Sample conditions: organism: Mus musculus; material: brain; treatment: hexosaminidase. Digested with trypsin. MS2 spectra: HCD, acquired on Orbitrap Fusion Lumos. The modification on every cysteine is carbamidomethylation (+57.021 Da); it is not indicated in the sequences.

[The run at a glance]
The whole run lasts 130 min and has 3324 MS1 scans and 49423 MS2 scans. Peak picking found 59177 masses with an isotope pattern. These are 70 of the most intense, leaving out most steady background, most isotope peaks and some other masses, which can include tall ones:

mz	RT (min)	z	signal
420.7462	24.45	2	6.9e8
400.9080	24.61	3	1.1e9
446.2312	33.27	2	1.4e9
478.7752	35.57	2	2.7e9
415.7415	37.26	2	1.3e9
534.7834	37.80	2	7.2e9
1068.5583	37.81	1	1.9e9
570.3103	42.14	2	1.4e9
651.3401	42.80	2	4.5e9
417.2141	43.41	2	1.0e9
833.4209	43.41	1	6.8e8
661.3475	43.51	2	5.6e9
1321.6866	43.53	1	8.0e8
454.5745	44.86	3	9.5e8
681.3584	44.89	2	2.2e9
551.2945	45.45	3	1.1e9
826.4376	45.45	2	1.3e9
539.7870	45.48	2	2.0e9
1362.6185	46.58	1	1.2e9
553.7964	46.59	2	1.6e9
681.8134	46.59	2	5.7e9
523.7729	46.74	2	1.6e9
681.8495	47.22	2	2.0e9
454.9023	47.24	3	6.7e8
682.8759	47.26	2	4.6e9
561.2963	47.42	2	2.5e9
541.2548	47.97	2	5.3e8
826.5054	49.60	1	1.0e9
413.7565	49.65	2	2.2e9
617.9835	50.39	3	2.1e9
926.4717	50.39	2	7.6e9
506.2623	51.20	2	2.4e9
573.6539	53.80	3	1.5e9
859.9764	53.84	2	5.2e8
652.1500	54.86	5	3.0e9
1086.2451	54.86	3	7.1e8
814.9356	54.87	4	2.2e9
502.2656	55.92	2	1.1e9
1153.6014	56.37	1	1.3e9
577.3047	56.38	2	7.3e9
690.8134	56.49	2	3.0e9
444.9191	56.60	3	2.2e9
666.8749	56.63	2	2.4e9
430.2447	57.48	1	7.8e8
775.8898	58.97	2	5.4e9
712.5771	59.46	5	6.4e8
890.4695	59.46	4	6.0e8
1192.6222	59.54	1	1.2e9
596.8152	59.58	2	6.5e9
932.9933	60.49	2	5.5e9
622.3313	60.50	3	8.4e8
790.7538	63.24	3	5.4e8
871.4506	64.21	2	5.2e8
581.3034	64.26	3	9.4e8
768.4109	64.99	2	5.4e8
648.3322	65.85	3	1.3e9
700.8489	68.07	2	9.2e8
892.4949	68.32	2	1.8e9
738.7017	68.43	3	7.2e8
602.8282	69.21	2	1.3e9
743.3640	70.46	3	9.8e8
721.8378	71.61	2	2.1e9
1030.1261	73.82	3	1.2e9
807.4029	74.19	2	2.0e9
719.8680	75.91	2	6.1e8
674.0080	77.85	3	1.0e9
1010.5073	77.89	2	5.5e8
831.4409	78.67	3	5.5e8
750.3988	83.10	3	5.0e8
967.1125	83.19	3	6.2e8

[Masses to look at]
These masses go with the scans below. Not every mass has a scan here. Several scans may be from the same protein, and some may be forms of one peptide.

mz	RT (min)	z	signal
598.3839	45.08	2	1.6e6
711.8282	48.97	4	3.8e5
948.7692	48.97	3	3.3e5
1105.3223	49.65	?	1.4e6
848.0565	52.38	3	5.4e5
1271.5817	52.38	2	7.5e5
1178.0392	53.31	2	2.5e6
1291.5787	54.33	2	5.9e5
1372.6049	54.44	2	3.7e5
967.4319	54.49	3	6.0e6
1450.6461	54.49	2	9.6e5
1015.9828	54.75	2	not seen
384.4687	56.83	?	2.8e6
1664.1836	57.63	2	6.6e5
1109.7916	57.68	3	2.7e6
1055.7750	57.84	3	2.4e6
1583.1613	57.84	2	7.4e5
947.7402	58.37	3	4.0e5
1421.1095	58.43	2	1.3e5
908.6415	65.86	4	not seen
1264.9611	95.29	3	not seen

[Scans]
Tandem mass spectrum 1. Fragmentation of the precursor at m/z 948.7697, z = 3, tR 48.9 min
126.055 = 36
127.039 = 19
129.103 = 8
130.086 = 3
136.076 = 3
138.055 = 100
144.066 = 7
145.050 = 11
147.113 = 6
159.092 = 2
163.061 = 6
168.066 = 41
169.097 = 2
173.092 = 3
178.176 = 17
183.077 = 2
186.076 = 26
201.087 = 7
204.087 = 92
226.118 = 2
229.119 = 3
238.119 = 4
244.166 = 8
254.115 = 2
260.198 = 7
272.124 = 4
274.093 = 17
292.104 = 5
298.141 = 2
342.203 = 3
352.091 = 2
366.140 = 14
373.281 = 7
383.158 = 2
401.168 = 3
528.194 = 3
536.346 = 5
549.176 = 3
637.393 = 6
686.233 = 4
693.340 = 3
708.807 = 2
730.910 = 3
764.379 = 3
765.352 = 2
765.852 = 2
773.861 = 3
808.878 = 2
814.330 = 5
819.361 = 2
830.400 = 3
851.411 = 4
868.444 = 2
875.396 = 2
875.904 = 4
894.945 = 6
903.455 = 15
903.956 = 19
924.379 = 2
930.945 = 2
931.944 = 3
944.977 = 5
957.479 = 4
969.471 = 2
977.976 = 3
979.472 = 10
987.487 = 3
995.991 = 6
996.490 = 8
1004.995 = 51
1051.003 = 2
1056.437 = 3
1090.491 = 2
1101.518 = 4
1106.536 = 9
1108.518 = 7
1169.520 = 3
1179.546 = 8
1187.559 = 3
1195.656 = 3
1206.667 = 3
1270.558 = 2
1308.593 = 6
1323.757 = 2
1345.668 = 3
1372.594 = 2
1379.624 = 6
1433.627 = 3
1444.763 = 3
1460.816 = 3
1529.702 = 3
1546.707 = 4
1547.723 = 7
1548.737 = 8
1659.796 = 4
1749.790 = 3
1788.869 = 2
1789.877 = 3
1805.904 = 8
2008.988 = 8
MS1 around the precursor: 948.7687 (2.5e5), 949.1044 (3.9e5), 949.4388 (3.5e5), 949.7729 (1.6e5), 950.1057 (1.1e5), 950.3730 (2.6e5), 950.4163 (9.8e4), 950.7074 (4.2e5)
Candidates, best first:
#1 WSCDHKQNITYLLK carrying about 1038 Da of N-glycan of unsettled composition: strong, 90%
Matched peaks: 129.103 -> y1-H2O+, 130.086 -> y1-NH3+, 136.076 -> Y immonium, 138.055 -> oxonium HexNAc fragment, 144.066 -> oxonium HexNAc fragment, 147.113 -> y1+, 159.092 -> W immonium, 168.066 -> oxonium HexNAc-2H2O, 186.076 -> oxonium HexNAc-H2O, 204.087 -> oxonium HexNAc, 260.198 -> y2+, 366.140 -> oxonium HexHexNAc, 373.281 -> y3+, 528.194 -> oxonium Hex2HexNAc, 536.346 -> y4+, 549.176 -> b4+, 637.393 -> y5+, 686.233 -> b5+, 708.807 -> b11-NH3++, 765.352 -> b12-NH3++, 765.852 -> b12-NH3++ isotope, 773.861 -> b12++, 814.330 -> b6+, 830.400 -> b13++, 903.455 -> Y0++, 903.956 -> Y0++ isotope, 924.379 -> b7-H2O+, 1004.995 -> Y1++, 1056.437 -> b8+, 1106.536 -> Y2++, 1169.520 -> b9+, 1187.559 -> Y3++, 1270.558 -> b10+, 1433.627 -> b11+, 1529.702 -> b12-NH3+, 1546.707 -> b12+, 1547.723 -> b12+ isotope, 1548.737 -> b12+ 2nd isotope, 1659.796 -> b13+, 1805.904 -> Y0+, 2008.988 -> Y1+

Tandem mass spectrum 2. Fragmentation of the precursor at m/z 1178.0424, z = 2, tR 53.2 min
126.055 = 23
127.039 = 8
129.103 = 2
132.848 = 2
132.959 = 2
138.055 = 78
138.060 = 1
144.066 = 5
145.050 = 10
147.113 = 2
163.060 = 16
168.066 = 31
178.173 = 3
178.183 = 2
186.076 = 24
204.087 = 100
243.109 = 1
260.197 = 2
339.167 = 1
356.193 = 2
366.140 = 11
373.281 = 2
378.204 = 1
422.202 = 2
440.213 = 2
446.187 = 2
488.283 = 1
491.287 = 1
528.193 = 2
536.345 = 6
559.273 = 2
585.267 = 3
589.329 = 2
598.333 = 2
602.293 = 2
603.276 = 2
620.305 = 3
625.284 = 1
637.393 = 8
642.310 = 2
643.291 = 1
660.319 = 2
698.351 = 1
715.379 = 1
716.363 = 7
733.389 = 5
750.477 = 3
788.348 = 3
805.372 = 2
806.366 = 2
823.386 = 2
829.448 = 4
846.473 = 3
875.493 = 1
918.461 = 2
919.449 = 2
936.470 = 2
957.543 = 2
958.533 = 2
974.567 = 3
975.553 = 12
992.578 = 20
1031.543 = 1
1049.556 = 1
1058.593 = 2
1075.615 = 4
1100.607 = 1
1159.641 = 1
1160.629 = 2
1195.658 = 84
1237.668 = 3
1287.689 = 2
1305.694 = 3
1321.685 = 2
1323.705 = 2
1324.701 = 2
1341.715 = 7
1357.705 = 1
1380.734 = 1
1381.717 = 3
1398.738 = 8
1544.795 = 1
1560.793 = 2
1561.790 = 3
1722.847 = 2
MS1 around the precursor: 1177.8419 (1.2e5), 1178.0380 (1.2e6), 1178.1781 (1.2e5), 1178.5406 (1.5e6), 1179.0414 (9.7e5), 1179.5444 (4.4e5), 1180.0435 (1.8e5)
Candidates, best first:
#1 QNITYLLK carrying about 1362 Da of N-glycan of unsettled composition: strong, 90%
Matched peaks: 129.103 -> y1-H2O+, 138.055 -> oxonium HexNAc fragment, 144.066 -> oxonium HexNAc fragment, 147.113 -> y1+, 168.066 -> oxonium HexNAc-2H2O, 186.076 -> oxonium HexNAc-H2O, 204.087 -> oxonium HexNAc, 243.109 -> b2+, 260.197 -> y2+, 339.167 -> b3-NH3+, 356.193 -> b3+, 366.140 -> oxonium HexHexNAc, 373.281 -> y3+, 378.204 -> int. ITY, 440.213 -> b4-NH3+, 491.287 -> int. ITYL, 528.193 -> oxonium Hex2HexNAc, 536.345 -> y4+, 598.333 -> Y1++, 602.293 -> b5-H2O+, 603.276 -> b5-NH3+, 620.305 -> b5+, 637.393 -> y5+, 715.379 -> b6-H2O+, 716.363 -> b6-NH3+, 733.389 -> b6+, 750.477 -> y6+, 829.448 -> b7-NH3+, 846.473 -> b7+, 992.578 -> Y0+, 1195.658 -> Y1+, 1341.715 -> Y1+Fuc+, 1398.738 -> Y2+, 1544.795 -> Y2+Fuc+, 1560.793 -> Y3+, 1561.790 -> Y3+ isotope, 1722.847 -> Y4+

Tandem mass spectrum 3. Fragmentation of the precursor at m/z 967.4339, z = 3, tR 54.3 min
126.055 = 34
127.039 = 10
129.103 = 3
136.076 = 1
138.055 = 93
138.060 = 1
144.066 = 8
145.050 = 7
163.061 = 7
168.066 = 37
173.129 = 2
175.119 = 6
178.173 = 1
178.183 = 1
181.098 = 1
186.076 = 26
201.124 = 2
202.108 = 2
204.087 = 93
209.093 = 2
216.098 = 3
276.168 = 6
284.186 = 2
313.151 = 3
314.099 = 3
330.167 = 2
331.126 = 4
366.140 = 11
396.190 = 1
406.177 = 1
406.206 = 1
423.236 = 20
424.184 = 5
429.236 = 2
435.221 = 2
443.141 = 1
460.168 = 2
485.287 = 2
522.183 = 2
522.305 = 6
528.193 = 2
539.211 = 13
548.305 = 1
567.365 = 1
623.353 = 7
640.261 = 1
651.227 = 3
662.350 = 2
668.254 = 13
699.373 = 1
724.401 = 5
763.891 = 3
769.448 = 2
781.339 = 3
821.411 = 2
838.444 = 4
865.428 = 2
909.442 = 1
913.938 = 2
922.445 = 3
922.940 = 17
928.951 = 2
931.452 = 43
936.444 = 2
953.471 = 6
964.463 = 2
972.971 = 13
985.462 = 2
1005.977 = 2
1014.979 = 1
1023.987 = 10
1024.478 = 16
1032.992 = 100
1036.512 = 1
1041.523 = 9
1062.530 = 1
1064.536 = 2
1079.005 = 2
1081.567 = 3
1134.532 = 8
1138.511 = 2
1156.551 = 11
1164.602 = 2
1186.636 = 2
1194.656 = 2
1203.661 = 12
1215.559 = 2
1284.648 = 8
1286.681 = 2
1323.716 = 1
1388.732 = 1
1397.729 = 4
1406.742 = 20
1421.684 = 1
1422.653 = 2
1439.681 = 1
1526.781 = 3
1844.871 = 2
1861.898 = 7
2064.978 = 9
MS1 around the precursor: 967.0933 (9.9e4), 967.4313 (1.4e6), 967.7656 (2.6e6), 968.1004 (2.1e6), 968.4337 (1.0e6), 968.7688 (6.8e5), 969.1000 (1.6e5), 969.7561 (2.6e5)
Candidates, best first:
#1 SLEVLNLSSNK with an N-glycan of about 1696 Da, composition not settled, taking the precursor as the M+1 isotope peak: strong, 90%
Matched peaks: 129.103 -> y1-H2O+, 138.055 -> oxonium HexNAc fragment, 144.066 -> oxonium HexNAc fragment, 168.066 -> oxonium HexNAc-2H2O, 173.129 -> a2+, 186.076 -> oxonium HexNAc-H2O, 201.124 -> b2+, 204.087 -> oxonium HexNAc, 330.167 -> b3+, 366.140 -> oxonium HexHexNAc, 429.236 -> b4+, 435.221 -> y4+, 528.193 -> oxonium Hex2HexNAc, 548.305 -> y5+, 662.350 -> y6+, 769.448 -> b7+, 1203.661 -> Y0+, 1406.742 -> Y1+

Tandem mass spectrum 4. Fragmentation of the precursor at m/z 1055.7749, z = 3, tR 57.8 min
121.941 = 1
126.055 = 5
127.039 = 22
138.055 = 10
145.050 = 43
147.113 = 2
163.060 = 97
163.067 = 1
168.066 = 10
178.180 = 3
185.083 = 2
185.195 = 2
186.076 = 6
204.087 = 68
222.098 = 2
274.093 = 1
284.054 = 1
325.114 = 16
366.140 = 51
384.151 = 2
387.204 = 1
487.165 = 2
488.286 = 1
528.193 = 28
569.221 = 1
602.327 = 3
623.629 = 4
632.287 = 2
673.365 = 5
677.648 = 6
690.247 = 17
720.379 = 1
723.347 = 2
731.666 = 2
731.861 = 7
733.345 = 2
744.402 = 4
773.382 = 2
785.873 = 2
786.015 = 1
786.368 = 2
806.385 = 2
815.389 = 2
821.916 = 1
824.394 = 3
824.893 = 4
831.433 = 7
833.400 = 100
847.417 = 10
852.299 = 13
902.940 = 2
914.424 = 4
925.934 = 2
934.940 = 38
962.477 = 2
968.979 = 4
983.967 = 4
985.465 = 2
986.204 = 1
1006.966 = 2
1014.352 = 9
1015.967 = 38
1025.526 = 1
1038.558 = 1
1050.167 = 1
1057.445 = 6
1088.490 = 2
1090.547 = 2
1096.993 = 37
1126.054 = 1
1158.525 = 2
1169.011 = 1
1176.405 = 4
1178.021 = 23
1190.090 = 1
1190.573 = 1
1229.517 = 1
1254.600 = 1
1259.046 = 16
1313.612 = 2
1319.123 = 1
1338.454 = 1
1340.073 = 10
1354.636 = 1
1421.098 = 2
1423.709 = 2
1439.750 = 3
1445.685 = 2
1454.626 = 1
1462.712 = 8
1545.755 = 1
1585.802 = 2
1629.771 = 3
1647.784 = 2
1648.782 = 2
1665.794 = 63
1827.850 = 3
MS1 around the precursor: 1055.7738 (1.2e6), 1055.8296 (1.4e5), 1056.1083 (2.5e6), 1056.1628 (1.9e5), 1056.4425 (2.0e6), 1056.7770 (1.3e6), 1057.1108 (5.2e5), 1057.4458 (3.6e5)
Candidates, best first:
#1 SLWN[Glycan:HexNAc2Hex8]MSAANNNIK: strong, 90%
Matched peaks: 138.055 -> oxonium HexNAc fragment, 147.113 -> y1+, 168.066 -> oxonium HexNAc-2H2O, 186.076 -> oxonium HexNAc-H2O, 204.087 -> oxonium HexNAc, 366.140 -> oxonium HexHexNAc, 387.204 -> b3+, 488.286 -> y4+, 528.193 -> oxonium Hex2HexNAc, 602.327 -> y5+, 623.629 -> Y2+++, 632.287 -> b5+, 673.365 -> y6+, 677.648 -> Y3+++, 731.666 -> Y4+++, 731.861 -> Y0++, 744.402 -> y7+, 831.433 -> y8+, 833.400 -> Y1++, 934.940 -> Y2++, 962.477 -> y9+, 1015.967 -> Y3++, 1096.993 -> Y4++, 1178.021 -> Y5++, 1462.712 -> Y0+, 1665.794 -> Y1+

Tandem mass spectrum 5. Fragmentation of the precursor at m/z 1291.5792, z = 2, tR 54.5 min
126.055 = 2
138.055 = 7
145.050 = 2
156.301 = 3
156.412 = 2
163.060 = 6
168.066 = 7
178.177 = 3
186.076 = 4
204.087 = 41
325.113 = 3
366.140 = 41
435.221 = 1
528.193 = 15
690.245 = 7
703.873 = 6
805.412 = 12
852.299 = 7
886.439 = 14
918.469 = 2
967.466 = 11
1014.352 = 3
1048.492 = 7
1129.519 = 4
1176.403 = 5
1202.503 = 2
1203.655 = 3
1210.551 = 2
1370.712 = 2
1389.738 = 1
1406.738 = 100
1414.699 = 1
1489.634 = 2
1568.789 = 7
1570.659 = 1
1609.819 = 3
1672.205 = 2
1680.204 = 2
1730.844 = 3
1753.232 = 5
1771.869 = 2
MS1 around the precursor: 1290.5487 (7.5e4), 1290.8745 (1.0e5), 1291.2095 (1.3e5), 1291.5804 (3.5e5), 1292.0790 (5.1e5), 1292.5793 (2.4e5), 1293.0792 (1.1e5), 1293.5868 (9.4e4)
Candidates, best first: unassigned

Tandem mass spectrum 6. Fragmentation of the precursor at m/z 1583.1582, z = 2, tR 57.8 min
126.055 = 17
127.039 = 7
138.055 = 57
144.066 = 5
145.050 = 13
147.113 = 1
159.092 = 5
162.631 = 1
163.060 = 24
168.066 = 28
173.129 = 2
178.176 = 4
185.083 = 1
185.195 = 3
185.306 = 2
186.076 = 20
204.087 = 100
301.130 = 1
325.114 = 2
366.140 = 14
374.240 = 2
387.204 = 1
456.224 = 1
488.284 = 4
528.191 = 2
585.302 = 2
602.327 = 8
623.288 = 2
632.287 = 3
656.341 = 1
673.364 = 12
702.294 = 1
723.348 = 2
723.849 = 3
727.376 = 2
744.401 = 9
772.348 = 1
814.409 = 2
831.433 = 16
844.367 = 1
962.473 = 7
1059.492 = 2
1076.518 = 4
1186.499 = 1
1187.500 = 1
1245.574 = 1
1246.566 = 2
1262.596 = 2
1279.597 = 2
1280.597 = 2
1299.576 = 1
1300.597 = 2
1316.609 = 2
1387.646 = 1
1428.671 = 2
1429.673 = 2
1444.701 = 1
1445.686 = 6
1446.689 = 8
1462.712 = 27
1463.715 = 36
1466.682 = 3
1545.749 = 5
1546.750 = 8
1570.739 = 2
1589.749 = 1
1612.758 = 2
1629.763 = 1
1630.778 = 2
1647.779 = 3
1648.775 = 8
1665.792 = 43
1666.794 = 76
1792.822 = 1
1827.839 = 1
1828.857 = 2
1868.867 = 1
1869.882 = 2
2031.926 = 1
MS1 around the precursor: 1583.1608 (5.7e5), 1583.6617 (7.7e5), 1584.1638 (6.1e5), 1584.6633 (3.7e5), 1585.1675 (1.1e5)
Candidates, best first:
#1 SLWN[Glycan:HexNAc2Hex8]MSAANNNIK: strong, 90%
Matched peaks: 138.055 -> oxonium HexNAc fragment, 144.066 -> oxonium HexNAc fragment, 147.113 -> y1+, 159.092 -> W immonium, 168.066 -> oxonium HexNAc-2H2O, 173.129 -> a2+, 186.076 -> oxonium HexNAc-H2O, 204.087 -> oxonium HexNAc, 301.130 -> int. WN, 366.140 -> oxonium HexHexNAc, 374.240 -> y3+, 387.204 -> b3+, 456.224 -> int. NNNI, 488.284 -> y4+, 528.191 -> oxonium Hex2HexNAc, 585.302 -> y5-NH3+, 602.327 -> y5+, 623.288 -> y11-NH3++, 632.287 -> b5+, 656.341 -> y6-NH3+, 673.364 -> y6+, 702.294 -> b6-NH3+, 727.376 -> y7-NH3+, 744.401 -> y7+, 772.348 -> b7-H2O+, 814.409 -> y8-NH3+, 831.433 -> y8+, 844.367 -> b8-NH3+, 962.473 -> y9+, 1059.492 -> y10-NH3+, 1076.518 -> y10+, 1186.499 -> b11-NH3+, 1187.500 -> b11-NH3+ isotope, 1245.574 -> y11-NH3+, 1262.596 -> y11+, 1299.576 -> b12-NH3+, 1316.609 -> b12+, 1462.712 -> Y0+, 1463.715 -> Y0+ isotope, 1665.792 -> Y1+, 1666.794 -> Y1+ isotope, 1868.867 -> Y2+, 1869.882 -> Y2+ isotope

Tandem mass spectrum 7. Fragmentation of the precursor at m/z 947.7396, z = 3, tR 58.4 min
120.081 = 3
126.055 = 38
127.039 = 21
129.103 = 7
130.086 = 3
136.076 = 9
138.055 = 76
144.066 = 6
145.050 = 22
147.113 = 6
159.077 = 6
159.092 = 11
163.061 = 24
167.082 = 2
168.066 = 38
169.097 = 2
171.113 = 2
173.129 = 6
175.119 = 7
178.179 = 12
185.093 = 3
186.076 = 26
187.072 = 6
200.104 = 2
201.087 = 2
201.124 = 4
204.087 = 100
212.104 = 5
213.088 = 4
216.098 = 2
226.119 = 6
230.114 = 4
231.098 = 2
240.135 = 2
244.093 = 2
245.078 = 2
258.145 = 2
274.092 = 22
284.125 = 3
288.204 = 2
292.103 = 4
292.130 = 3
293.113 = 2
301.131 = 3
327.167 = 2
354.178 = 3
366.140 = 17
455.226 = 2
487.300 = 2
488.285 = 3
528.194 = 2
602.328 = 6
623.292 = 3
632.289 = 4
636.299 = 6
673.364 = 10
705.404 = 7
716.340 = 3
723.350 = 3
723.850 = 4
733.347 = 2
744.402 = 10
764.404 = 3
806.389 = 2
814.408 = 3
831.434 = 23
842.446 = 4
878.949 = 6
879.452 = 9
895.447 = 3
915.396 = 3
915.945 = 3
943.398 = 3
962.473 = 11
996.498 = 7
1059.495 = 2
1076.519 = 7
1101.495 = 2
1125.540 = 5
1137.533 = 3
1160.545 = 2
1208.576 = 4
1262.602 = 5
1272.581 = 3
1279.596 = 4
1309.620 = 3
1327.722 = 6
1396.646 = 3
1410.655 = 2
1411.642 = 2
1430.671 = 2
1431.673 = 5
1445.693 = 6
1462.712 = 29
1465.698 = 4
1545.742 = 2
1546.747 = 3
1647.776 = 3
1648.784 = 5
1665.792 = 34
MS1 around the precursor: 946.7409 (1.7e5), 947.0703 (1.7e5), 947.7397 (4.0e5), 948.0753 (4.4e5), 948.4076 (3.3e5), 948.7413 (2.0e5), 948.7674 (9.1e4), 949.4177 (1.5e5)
Candidates, best first:
#1 SLWNMSAANNNIK, glycosylated (about 1378 Da of glycan, composition uncertain): strong, 90%
Matched peaks: 129.103 -> y1-H2O+, 130.086 -> y1-NH3+, 138.055 -> oxonium HexNAc fragment, 144.066 -> oxonium HexNAc fragment, 147.113 -> y1+, 159.077 -> int. SA, 159.092 -> W immonium, 168.066 -> oxonium HexNAc-2H2O, 173.129 -> a2+, 186.076 -> oxonium HexNAc-H2O, 201.124 -> b2+, 204.087 -> oxonium HexNAc, 212.104 -> int. SAA-H2O, 230.114 -> int. SAA, 301.131 -> int. WN, 366.140 -> oxonium HexHexNAc, 488.285 -> y4+, 528.194 -> oxonium Hex2HexNAc, 602.328 -> y5+, 623.292 -> y11-NH3++, 632.289 -> b5+, 673.364 -> y6+, 744.402 -> y7+, 814.408 -> y8-NH3+, 831.434 -> y8+, 962.473 -> y9+, 1059.495 -> y10-NH3+, 1076.519 -> y10+, 1262.602 -> y11+, 1462.712 -> Y0+, 1665.792 -> Y1+

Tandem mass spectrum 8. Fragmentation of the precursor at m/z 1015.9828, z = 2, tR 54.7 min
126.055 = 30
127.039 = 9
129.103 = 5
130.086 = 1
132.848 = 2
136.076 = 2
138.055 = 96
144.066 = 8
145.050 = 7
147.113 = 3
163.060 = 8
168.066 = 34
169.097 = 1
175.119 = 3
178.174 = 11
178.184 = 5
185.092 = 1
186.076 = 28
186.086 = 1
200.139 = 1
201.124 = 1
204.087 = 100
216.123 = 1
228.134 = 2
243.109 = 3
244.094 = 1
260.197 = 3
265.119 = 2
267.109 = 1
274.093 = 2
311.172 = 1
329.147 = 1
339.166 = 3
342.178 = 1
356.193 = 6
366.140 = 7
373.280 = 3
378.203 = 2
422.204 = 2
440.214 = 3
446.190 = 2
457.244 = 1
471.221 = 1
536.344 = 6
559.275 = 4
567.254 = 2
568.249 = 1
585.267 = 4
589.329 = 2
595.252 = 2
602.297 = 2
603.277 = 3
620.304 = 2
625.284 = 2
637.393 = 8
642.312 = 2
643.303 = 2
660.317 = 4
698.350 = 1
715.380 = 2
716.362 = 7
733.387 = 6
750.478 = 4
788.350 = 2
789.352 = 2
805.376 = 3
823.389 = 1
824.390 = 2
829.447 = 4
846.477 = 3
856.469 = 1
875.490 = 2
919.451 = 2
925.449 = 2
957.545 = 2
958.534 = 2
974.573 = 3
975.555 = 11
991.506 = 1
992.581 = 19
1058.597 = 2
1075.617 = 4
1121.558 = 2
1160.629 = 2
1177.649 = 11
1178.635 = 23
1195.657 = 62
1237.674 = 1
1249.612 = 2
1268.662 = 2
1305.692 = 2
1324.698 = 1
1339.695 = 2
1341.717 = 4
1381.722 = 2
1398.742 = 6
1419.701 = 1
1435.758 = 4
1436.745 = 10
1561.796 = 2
Candidates, best first:
#1 QN[Glycan:HexNAc2Hex3Fuc1]ITYLLK: strong, 90%
Matched peaks: 129.103 -> y1-H2O+, 130.086 -> y1-NH3+, 136.076 -> Y immonium, 138.055 -> oxonium HexNAc fragment, 144.066 -> oxonium HexNAc fragment, 147.113 -> y1+, 168.066 -> oxonium HexNAc-2H2O, 186.076 -> oxonium HexNAc-H2O, 200.139 -> int. NI-CO, 204.087 -> oxonium HexNAc, 228.134 -> int. NI, 243.109 -> b2+, 260.197 -> y2+, 265.119 -> int. TY, 339.166 -> b3-NH3+, 356.193 -> b3+, 366.140 -> oxonium HexHexNAc, 373.280 -> y3+, 378.203 -> int. ITY, 440.214 -> b4-NH3+, 457.244 -> b4+, 536.344 -> y4+, 602.297 -> b5-H2O+, 603.277 -> b5-NH3+, 620.304 -> b5+, 637.393 -> y5+, 715.380 -> b6-H2O+, 716.362 -> b6-NH3+, 733.387 -> b6+, 750.478 -> y6+, 829.447 -> b7-NH3+, 846.477 -> b7+, 992.581 -> Y0+, 1195.657 -> Y1+, 1341.717 -> Y1+Fuc+, 1398.742 -> Y2+

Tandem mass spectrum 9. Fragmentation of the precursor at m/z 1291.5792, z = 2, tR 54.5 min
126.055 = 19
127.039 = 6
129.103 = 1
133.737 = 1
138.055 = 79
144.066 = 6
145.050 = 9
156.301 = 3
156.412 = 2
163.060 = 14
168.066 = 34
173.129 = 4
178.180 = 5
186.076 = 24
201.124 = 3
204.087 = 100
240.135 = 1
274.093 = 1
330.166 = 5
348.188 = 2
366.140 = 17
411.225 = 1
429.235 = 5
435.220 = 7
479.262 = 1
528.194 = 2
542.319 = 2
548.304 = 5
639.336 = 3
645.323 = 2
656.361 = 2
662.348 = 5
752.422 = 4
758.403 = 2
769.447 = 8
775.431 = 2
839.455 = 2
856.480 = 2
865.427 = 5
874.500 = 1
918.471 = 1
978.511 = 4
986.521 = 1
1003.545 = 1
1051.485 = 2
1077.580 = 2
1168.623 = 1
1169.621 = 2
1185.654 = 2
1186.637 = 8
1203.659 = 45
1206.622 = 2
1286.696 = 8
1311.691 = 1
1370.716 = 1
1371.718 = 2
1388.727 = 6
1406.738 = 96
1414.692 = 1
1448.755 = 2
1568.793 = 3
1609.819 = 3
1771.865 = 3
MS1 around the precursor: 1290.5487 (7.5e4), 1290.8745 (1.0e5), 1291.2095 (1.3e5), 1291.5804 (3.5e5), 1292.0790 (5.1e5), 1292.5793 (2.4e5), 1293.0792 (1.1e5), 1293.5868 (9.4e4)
Candidates, best first:
#1 SLEVLN[Glycan:HexNAc2Hex6]LSSNK: strong, 90%
Matched peaks: 129.103 -> y1-H2O+, 138.055 -> oxonium HexNAc fragment, 144.066 -> oxonium HexNAc fragment, 168.066 -> oxonium HexNAc-2H2O, 173.129 -> a2+, 186.076 -> oxonium HexNAc-H2O, 201.124 -> b2+, 204.087 -> oxonium HexNAc, 330.166 -> b3+, 348.188 -> y3+, 366.140 -> oxonium HexHexNAc, 411.225 -> b4-H2O+, 429.235 -> b4+, 435.220 -> y4+, 528.194 -> oxonium Hex2HexNAc, 542.319 -> b5+, 548.304 -> y5+, 639.336 -> b6-NH3+, 645.323 -> y6-NH3+, 656.361 -> b6+, 662.348 -> y6+, 752.422 -> b7-NH3+, 758.403 -> y7-NH3+, 769.447 -> b7+, 775.431 -> y7+, 839.455 -> b8-NH3+, 856.480 -> b8+, 874.500 -> y8+, 986.521 -> y9-NH3+, 1003.545 -> y9+, 1203.659 -> Y0+, 1406.738 -> Y1+, 1609.819 -> Y2+, 1771.865 -> Y3+

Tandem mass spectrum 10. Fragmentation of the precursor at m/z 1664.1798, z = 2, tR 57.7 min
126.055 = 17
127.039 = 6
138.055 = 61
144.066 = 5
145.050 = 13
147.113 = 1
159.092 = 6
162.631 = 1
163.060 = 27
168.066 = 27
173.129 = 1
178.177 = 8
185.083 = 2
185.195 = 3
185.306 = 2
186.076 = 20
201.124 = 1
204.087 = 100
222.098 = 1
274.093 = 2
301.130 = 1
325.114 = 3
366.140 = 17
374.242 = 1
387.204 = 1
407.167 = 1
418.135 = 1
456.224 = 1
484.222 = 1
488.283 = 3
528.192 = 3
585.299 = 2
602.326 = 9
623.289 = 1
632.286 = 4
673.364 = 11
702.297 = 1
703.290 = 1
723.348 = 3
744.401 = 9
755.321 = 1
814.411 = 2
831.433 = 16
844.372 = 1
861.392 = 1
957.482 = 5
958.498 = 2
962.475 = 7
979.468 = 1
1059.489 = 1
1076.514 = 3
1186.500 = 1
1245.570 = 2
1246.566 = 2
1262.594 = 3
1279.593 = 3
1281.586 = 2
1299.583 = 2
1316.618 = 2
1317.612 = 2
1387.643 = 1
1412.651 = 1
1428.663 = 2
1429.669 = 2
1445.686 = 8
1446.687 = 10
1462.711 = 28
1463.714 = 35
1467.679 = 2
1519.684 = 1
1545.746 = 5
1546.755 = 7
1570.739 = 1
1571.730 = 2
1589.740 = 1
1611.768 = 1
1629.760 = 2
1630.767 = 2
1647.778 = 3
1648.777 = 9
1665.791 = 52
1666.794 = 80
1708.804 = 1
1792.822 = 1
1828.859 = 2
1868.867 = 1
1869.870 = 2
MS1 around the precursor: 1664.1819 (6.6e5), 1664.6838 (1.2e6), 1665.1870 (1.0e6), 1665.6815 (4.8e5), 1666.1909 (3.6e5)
Candidates, best first:
#1 SLWN[Glycan:HexNAc2Hex9]MSAANNNIK: strong, 90%
Matched peaks: 138.055 -> oxonium HexNAc fragment, 144.066 -> oxonium HexNAc fragment, 147.113 -> y1+, 159.092 -> W immonium, 168.066 -> oxonium HexNAc-2H2O, 173.129 -> a2+, 186.076 -> oxonium HexNAc-H2O, 201.124 -> b2+, 204.087 -> oxonium HexNAc, 301.130 -> int. WN, 366.140 -> oxonium HexHexNAc, 374.242 -> y3+, 387.204 -> b3+, 484.222 -> b4-NH3+, 488.283 -> y4+, 528.192 -> oxonium Hex2HexNAc, 585.299 -> y5-NH3+, 602.326 -> y5+, 623.289 -> y11-NH3++, 632.286 -> b5+, 673.364 -> y6+, 702.297 -> b6-NH3+, 744.401 -> y7+, 814.411 -> y8-NH3+, 831.433 -> y8+, 844.372 -> b8-NH3+, 861.392 -> b8+, 962.475 -> y9+, 1059.489 -> y10-NH3+, 1076.514 -> y10+, 1186.500 -> b11-NH3+, 1245.570 -> y11-NH3+, 1246.566 -> y11-NH3+ isotope, 1262.594 -> y11+, 1299.583 -> b12-NH3+, 1316.618 -> b12+, 1317.612 -> b12+ isotope, 1462.711 -> Y0+, 1463.714 -> Y0+ isotope, 1665.791 -> Y1+, 1666.794 -> Y1+ isotope, 1868.867 -> Y2+, 1869.870 -> Y2+ isotope

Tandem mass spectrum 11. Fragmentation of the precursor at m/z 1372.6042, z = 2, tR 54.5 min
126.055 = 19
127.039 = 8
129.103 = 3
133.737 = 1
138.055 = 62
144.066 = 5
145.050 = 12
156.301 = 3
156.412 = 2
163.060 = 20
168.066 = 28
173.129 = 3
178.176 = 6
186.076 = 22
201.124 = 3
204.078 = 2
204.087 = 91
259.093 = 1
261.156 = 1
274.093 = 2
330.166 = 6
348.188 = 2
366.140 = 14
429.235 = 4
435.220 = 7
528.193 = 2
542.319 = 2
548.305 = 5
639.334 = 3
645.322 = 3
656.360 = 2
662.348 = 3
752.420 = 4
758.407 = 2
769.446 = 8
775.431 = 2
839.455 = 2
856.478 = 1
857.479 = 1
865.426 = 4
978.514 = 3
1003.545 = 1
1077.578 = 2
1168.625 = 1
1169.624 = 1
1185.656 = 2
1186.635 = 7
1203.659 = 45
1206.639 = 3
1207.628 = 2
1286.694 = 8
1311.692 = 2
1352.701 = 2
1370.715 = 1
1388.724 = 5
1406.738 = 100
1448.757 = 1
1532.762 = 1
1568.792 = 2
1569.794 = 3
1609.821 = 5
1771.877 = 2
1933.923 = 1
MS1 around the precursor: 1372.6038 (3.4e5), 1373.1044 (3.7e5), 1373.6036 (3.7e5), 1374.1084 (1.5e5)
Candidates, best first:
#1 SLEVLN[Glycan:HexNAc2Hex7]LSSNK: strong, 90%
Matched peaks: 129.103 -> y1-H2O+, 138.055 -> oxonium HexNAc fragment, 144.066 -> oxonium HexNAc fragment, 168.066 -> oxonium HexNAc-2H2O, 173.129 -> a2+, 186.076 -> oxonium HexNAc-H2O, 201.124 -> b2+, 204.087 -> oxonium HexNAc, 261.156 -> y2+, 330.166 -> b3+, 348.188 -> y3+, 366.140 -> oxonium HexHexNAc, 429.235 -> b4+, 435.220 -> y4+, 528.193 -> oxonium Hex2HexNAc, 542.319 -> b5+, 548.305 -> y5+, 639.334 -> b6-NH3+, 645.322 -> y6-NH3+, 656.360 -> b6+, 662.348 -> y6+, 752.420 -> b7-NH3+, 758.407 -> y7-NH3+, 769.446 -> b7+, 775.431 -> y7+, 839.455 -> b8-NH3+, 856.478 -> b8+, 857.479 -> y8-NH3+, 1003.545 -> y9+, 1203.659 -> Y0+, 1406.738 -> Y1+, 1609.821 -> Y2+, 1771.877 -> Y3+, 1933.923 -> Y4+

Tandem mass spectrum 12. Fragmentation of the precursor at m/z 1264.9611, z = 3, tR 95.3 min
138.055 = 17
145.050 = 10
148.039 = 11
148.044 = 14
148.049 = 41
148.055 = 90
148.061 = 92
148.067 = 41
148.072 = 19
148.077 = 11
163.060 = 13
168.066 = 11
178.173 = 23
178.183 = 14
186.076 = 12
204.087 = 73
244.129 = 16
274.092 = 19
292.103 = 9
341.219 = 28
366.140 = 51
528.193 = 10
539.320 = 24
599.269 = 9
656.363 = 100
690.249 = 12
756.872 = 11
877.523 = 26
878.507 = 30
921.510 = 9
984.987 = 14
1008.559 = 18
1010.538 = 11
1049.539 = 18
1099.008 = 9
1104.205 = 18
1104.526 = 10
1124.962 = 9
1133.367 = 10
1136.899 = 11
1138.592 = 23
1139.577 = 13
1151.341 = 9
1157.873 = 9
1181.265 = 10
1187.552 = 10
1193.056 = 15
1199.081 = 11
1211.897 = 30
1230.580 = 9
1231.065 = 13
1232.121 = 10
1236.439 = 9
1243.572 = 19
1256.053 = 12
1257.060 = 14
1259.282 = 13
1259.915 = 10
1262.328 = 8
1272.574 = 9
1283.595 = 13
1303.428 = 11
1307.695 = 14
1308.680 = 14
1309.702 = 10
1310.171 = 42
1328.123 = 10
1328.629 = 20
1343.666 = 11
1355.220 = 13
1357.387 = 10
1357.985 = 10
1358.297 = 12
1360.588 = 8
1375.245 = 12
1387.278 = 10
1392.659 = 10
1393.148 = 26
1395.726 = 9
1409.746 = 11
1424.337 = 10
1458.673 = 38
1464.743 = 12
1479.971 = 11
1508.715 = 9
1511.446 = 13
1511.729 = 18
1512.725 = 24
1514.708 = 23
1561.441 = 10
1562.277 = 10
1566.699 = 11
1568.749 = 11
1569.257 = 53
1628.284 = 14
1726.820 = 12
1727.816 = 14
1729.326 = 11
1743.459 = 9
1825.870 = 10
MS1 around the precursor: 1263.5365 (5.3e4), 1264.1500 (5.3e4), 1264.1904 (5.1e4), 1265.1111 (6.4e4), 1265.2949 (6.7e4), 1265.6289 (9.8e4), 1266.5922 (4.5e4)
Candidates, best first:
#1 KAEEVVPPAMYQFSQYVCQ[Deamidated]QTGLEMPQLPTPPK: very weak, 20%
#2 KAEEVVPPAMYQFSQYVCQQ[Deamidated]TGLEMPQLPTPPK: very weak, 15%
#3 KAEEVVPPAMYQFSQ[Deamidated]YVCQQTGLEMPQLPTPPK: very weak, 15%
Positional isomers that this scan does not fully resolve.
Matched peaks (top candidate): 341.219 -> y3+, 539.320 -> y5+, 656.363 -> b6+, 877.523 -> y8+, 921.510 -> b9+, 1008.559 -> y9+, 1193.056 -> b20++, 1243.572 -> b21++, 1259.282 -> precursor-NH3+++, 1307.695 -> y12+, 1328.629 -> b23++, 1343.666 -> b12+, 1393.148 -> b24++, 1458.673 -> b25++, 1511.729 -> y26-H2O++, 1569.257 -> y27++, 1726.820 -> b30++, 1825.870 -> y16+

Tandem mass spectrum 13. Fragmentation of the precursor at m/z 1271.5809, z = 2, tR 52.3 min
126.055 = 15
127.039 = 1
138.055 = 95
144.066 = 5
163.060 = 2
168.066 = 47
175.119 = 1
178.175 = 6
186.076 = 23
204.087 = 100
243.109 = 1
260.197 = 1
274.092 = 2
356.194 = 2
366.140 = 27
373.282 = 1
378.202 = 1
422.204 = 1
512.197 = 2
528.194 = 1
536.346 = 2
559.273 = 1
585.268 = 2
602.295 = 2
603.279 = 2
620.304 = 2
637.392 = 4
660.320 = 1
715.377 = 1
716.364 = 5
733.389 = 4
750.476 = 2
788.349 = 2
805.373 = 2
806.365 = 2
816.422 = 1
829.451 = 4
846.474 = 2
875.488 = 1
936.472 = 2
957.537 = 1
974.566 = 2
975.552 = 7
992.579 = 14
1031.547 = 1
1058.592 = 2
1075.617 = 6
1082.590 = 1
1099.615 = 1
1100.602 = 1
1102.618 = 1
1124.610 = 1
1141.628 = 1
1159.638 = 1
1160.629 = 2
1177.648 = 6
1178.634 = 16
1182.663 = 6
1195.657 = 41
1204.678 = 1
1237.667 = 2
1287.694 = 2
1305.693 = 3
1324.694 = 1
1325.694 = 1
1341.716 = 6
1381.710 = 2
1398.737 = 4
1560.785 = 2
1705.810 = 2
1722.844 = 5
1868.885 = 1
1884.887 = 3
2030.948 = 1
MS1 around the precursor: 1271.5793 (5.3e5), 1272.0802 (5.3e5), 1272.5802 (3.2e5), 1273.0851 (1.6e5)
Candidates, best first:
#1 QNITYLLK, glycosylated (about 1550 Da of glycan, composition uncertain): strong, 90%
Matched peaks: 138.055 -> oxonium HexNAc fragment, 144.066 -> oxonium HexNAc fragment, 168.066 -> oxonium HexNAc-2H2O, 186.076 -> oxonium HexNAc-H2O, 204.087 -> oxonium HexNAc, 243.109 -> b2+, 260.197 -> y2+, 356.194 -> b3+, 366.140 -> oxonium HexHexNAc, 373.282 -> y3+, 378.202 -> int. ITY, 512.197 -> oxonium HexHexNAcFuc, 528.194 -> oxonium Hex2HexNAc, 536.346 -> y4+, 602.295 -> b5-H2O+, 603.279 -> b5-NH3+, 620.304 -> b5+, 637.392 -> y5+, 715.377 -> b6-H2O+, 716.364 -> b6-NH3+, 733.389 -> b6+, 750.476 -> y6+, 829.451 -> b7-NH3+, 846.474 -> b7+, 992.579 -> Y0+, 1195.657 -> Y1+, 1341.716 -> Y1+Fuc+, 1398.737 -> Y2+, 1560.785 -> Y3+, 1722.844 -> Y4+, 1884.887 -> Y5+

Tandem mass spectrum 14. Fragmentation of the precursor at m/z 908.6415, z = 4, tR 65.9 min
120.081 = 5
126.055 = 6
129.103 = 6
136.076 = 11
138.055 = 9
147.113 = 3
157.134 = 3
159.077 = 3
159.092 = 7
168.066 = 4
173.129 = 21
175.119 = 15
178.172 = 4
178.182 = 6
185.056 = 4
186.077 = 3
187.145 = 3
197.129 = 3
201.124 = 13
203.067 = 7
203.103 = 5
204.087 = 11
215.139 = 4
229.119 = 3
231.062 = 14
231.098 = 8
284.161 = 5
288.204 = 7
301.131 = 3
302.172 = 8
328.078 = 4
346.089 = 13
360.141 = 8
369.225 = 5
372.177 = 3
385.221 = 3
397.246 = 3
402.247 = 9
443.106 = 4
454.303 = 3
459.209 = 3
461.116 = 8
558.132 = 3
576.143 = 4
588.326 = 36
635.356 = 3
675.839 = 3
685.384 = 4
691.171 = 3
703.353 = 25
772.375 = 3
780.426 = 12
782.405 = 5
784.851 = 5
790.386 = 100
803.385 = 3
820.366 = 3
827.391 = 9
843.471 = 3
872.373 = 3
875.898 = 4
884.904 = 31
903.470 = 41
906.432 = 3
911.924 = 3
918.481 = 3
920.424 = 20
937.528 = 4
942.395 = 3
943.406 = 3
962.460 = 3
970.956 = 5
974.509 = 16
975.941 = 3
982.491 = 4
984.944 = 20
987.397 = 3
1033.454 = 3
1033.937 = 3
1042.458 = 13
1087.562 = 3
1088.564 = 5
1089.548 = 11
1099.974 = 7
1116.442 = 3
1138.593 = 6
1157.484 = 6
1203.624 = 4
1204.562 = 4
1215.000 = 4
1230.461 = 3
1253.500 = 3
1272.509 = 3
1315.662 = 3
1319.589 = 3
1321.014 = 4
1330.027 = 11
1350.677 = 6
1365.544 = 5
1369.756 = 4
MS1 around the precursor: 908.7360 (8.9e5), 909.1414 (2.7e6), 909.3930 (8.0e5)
Candidates, best first:
#1 [Gln->pyro-Glu]-QYTQSEIDFLLSCAEADENDMFNYIDFVDR: weak, 60%
Matched peaks: 120.081 -> F immonium, 136.076 -> Y immonium, 175.119 -> y1+, 1319.589 -> y10+

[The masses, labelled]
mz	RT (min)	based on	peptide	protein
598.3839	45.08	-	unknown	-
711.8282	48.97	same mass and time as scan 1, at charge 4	WSCDHKQNITYLLK, glycosylated (about 1038 Da of glycan, composition uncertain)	Omg
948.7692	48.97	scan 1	WSCDHKQNITYLLK with an N-glycan of about 1038 Da, composition not settled	Omg
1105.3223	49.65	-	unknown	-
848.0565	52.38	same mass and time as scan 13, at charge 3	QNITYLLK plus an N-glycan near 1550 Da; its composition is open	Omg
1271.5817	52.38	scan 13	QNITYLLK carrying about 1550 Da of N-glycan of unsettled composition	Omg
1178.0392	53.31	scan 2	QNITYLLK plus an N-glycan near 1362 Da; its composition is open	Omg
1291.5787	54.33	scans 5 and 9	SLEVLN[Glycan:HexNAc2Hex6]LSSNK	Omg
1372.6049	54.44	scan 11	SLEVLN[Glycan:HexNAc2Hex7]LSSNK	Omg
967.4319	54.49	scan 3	SLEVLNLSSNK carrying about 1696 Da of N-glycan of unsettled composition, taking the precursor as the M+1 isotope peak	Omg
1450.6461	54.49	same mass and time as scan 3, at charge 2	SLEVLNLSSNK carrying about 1696 Da of N-glycan of unsettled composition, taking the precursor as the M+1 isotope peak	Omg
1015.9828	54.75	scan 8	QN[Glycan:HexNAc2Hex3Fuc1]ITYLLK	Omg
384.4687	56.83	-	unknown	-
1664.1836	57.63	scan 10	SLWN[Glycan:HexNAc2Hex9]MSAANNNIK	Omg
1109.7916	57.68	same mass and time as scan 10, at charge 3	SLWN[Glycan:HexNAc2Hex9]MSAANNNIK	Omg
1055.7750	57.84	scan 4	SLWN[Glycan:HexNAc2Hex8]MSAANNNIK	Omg
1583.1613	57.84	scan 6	SLWN[Glycan:HexNAc2Hex8]MSAANNNIK	Omg
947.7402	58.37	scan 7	SLWNMSAANNNIK with an N-glycan of about 1378 Da, composition not settled	Omg
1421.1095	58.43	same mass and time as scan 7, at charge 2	SLWNMSAANNNIK carrying about 1378 Da of N-glycan of unsettled composition	Omg
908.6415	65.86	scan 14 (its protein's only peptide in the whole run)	[Gln->pyro-Glu]-QYTQSEIDFLLSCAEADENDMFNYIDFVDR (uncertain)	RYR3, if the peptide is right (rests on one peptide)
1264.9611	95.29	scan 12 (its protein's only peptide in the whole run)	KAEEVVPPAMYQFSQYVCQ[Deamidated]QTGLEMPQLPTPPK (only a guess)	Micos13, if the peptide is right (rests on one peptide)

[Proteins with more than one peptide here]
- Scans 1, 2, 3, 4, 6, 7, 8, 9, 10, 11 and 13: 4 peptides of Oligodendrocyte-myelin glycoprotein (Omg, Q63912). These scans cover residues 100-112, 147-157 and 227-240 of its 440 residues.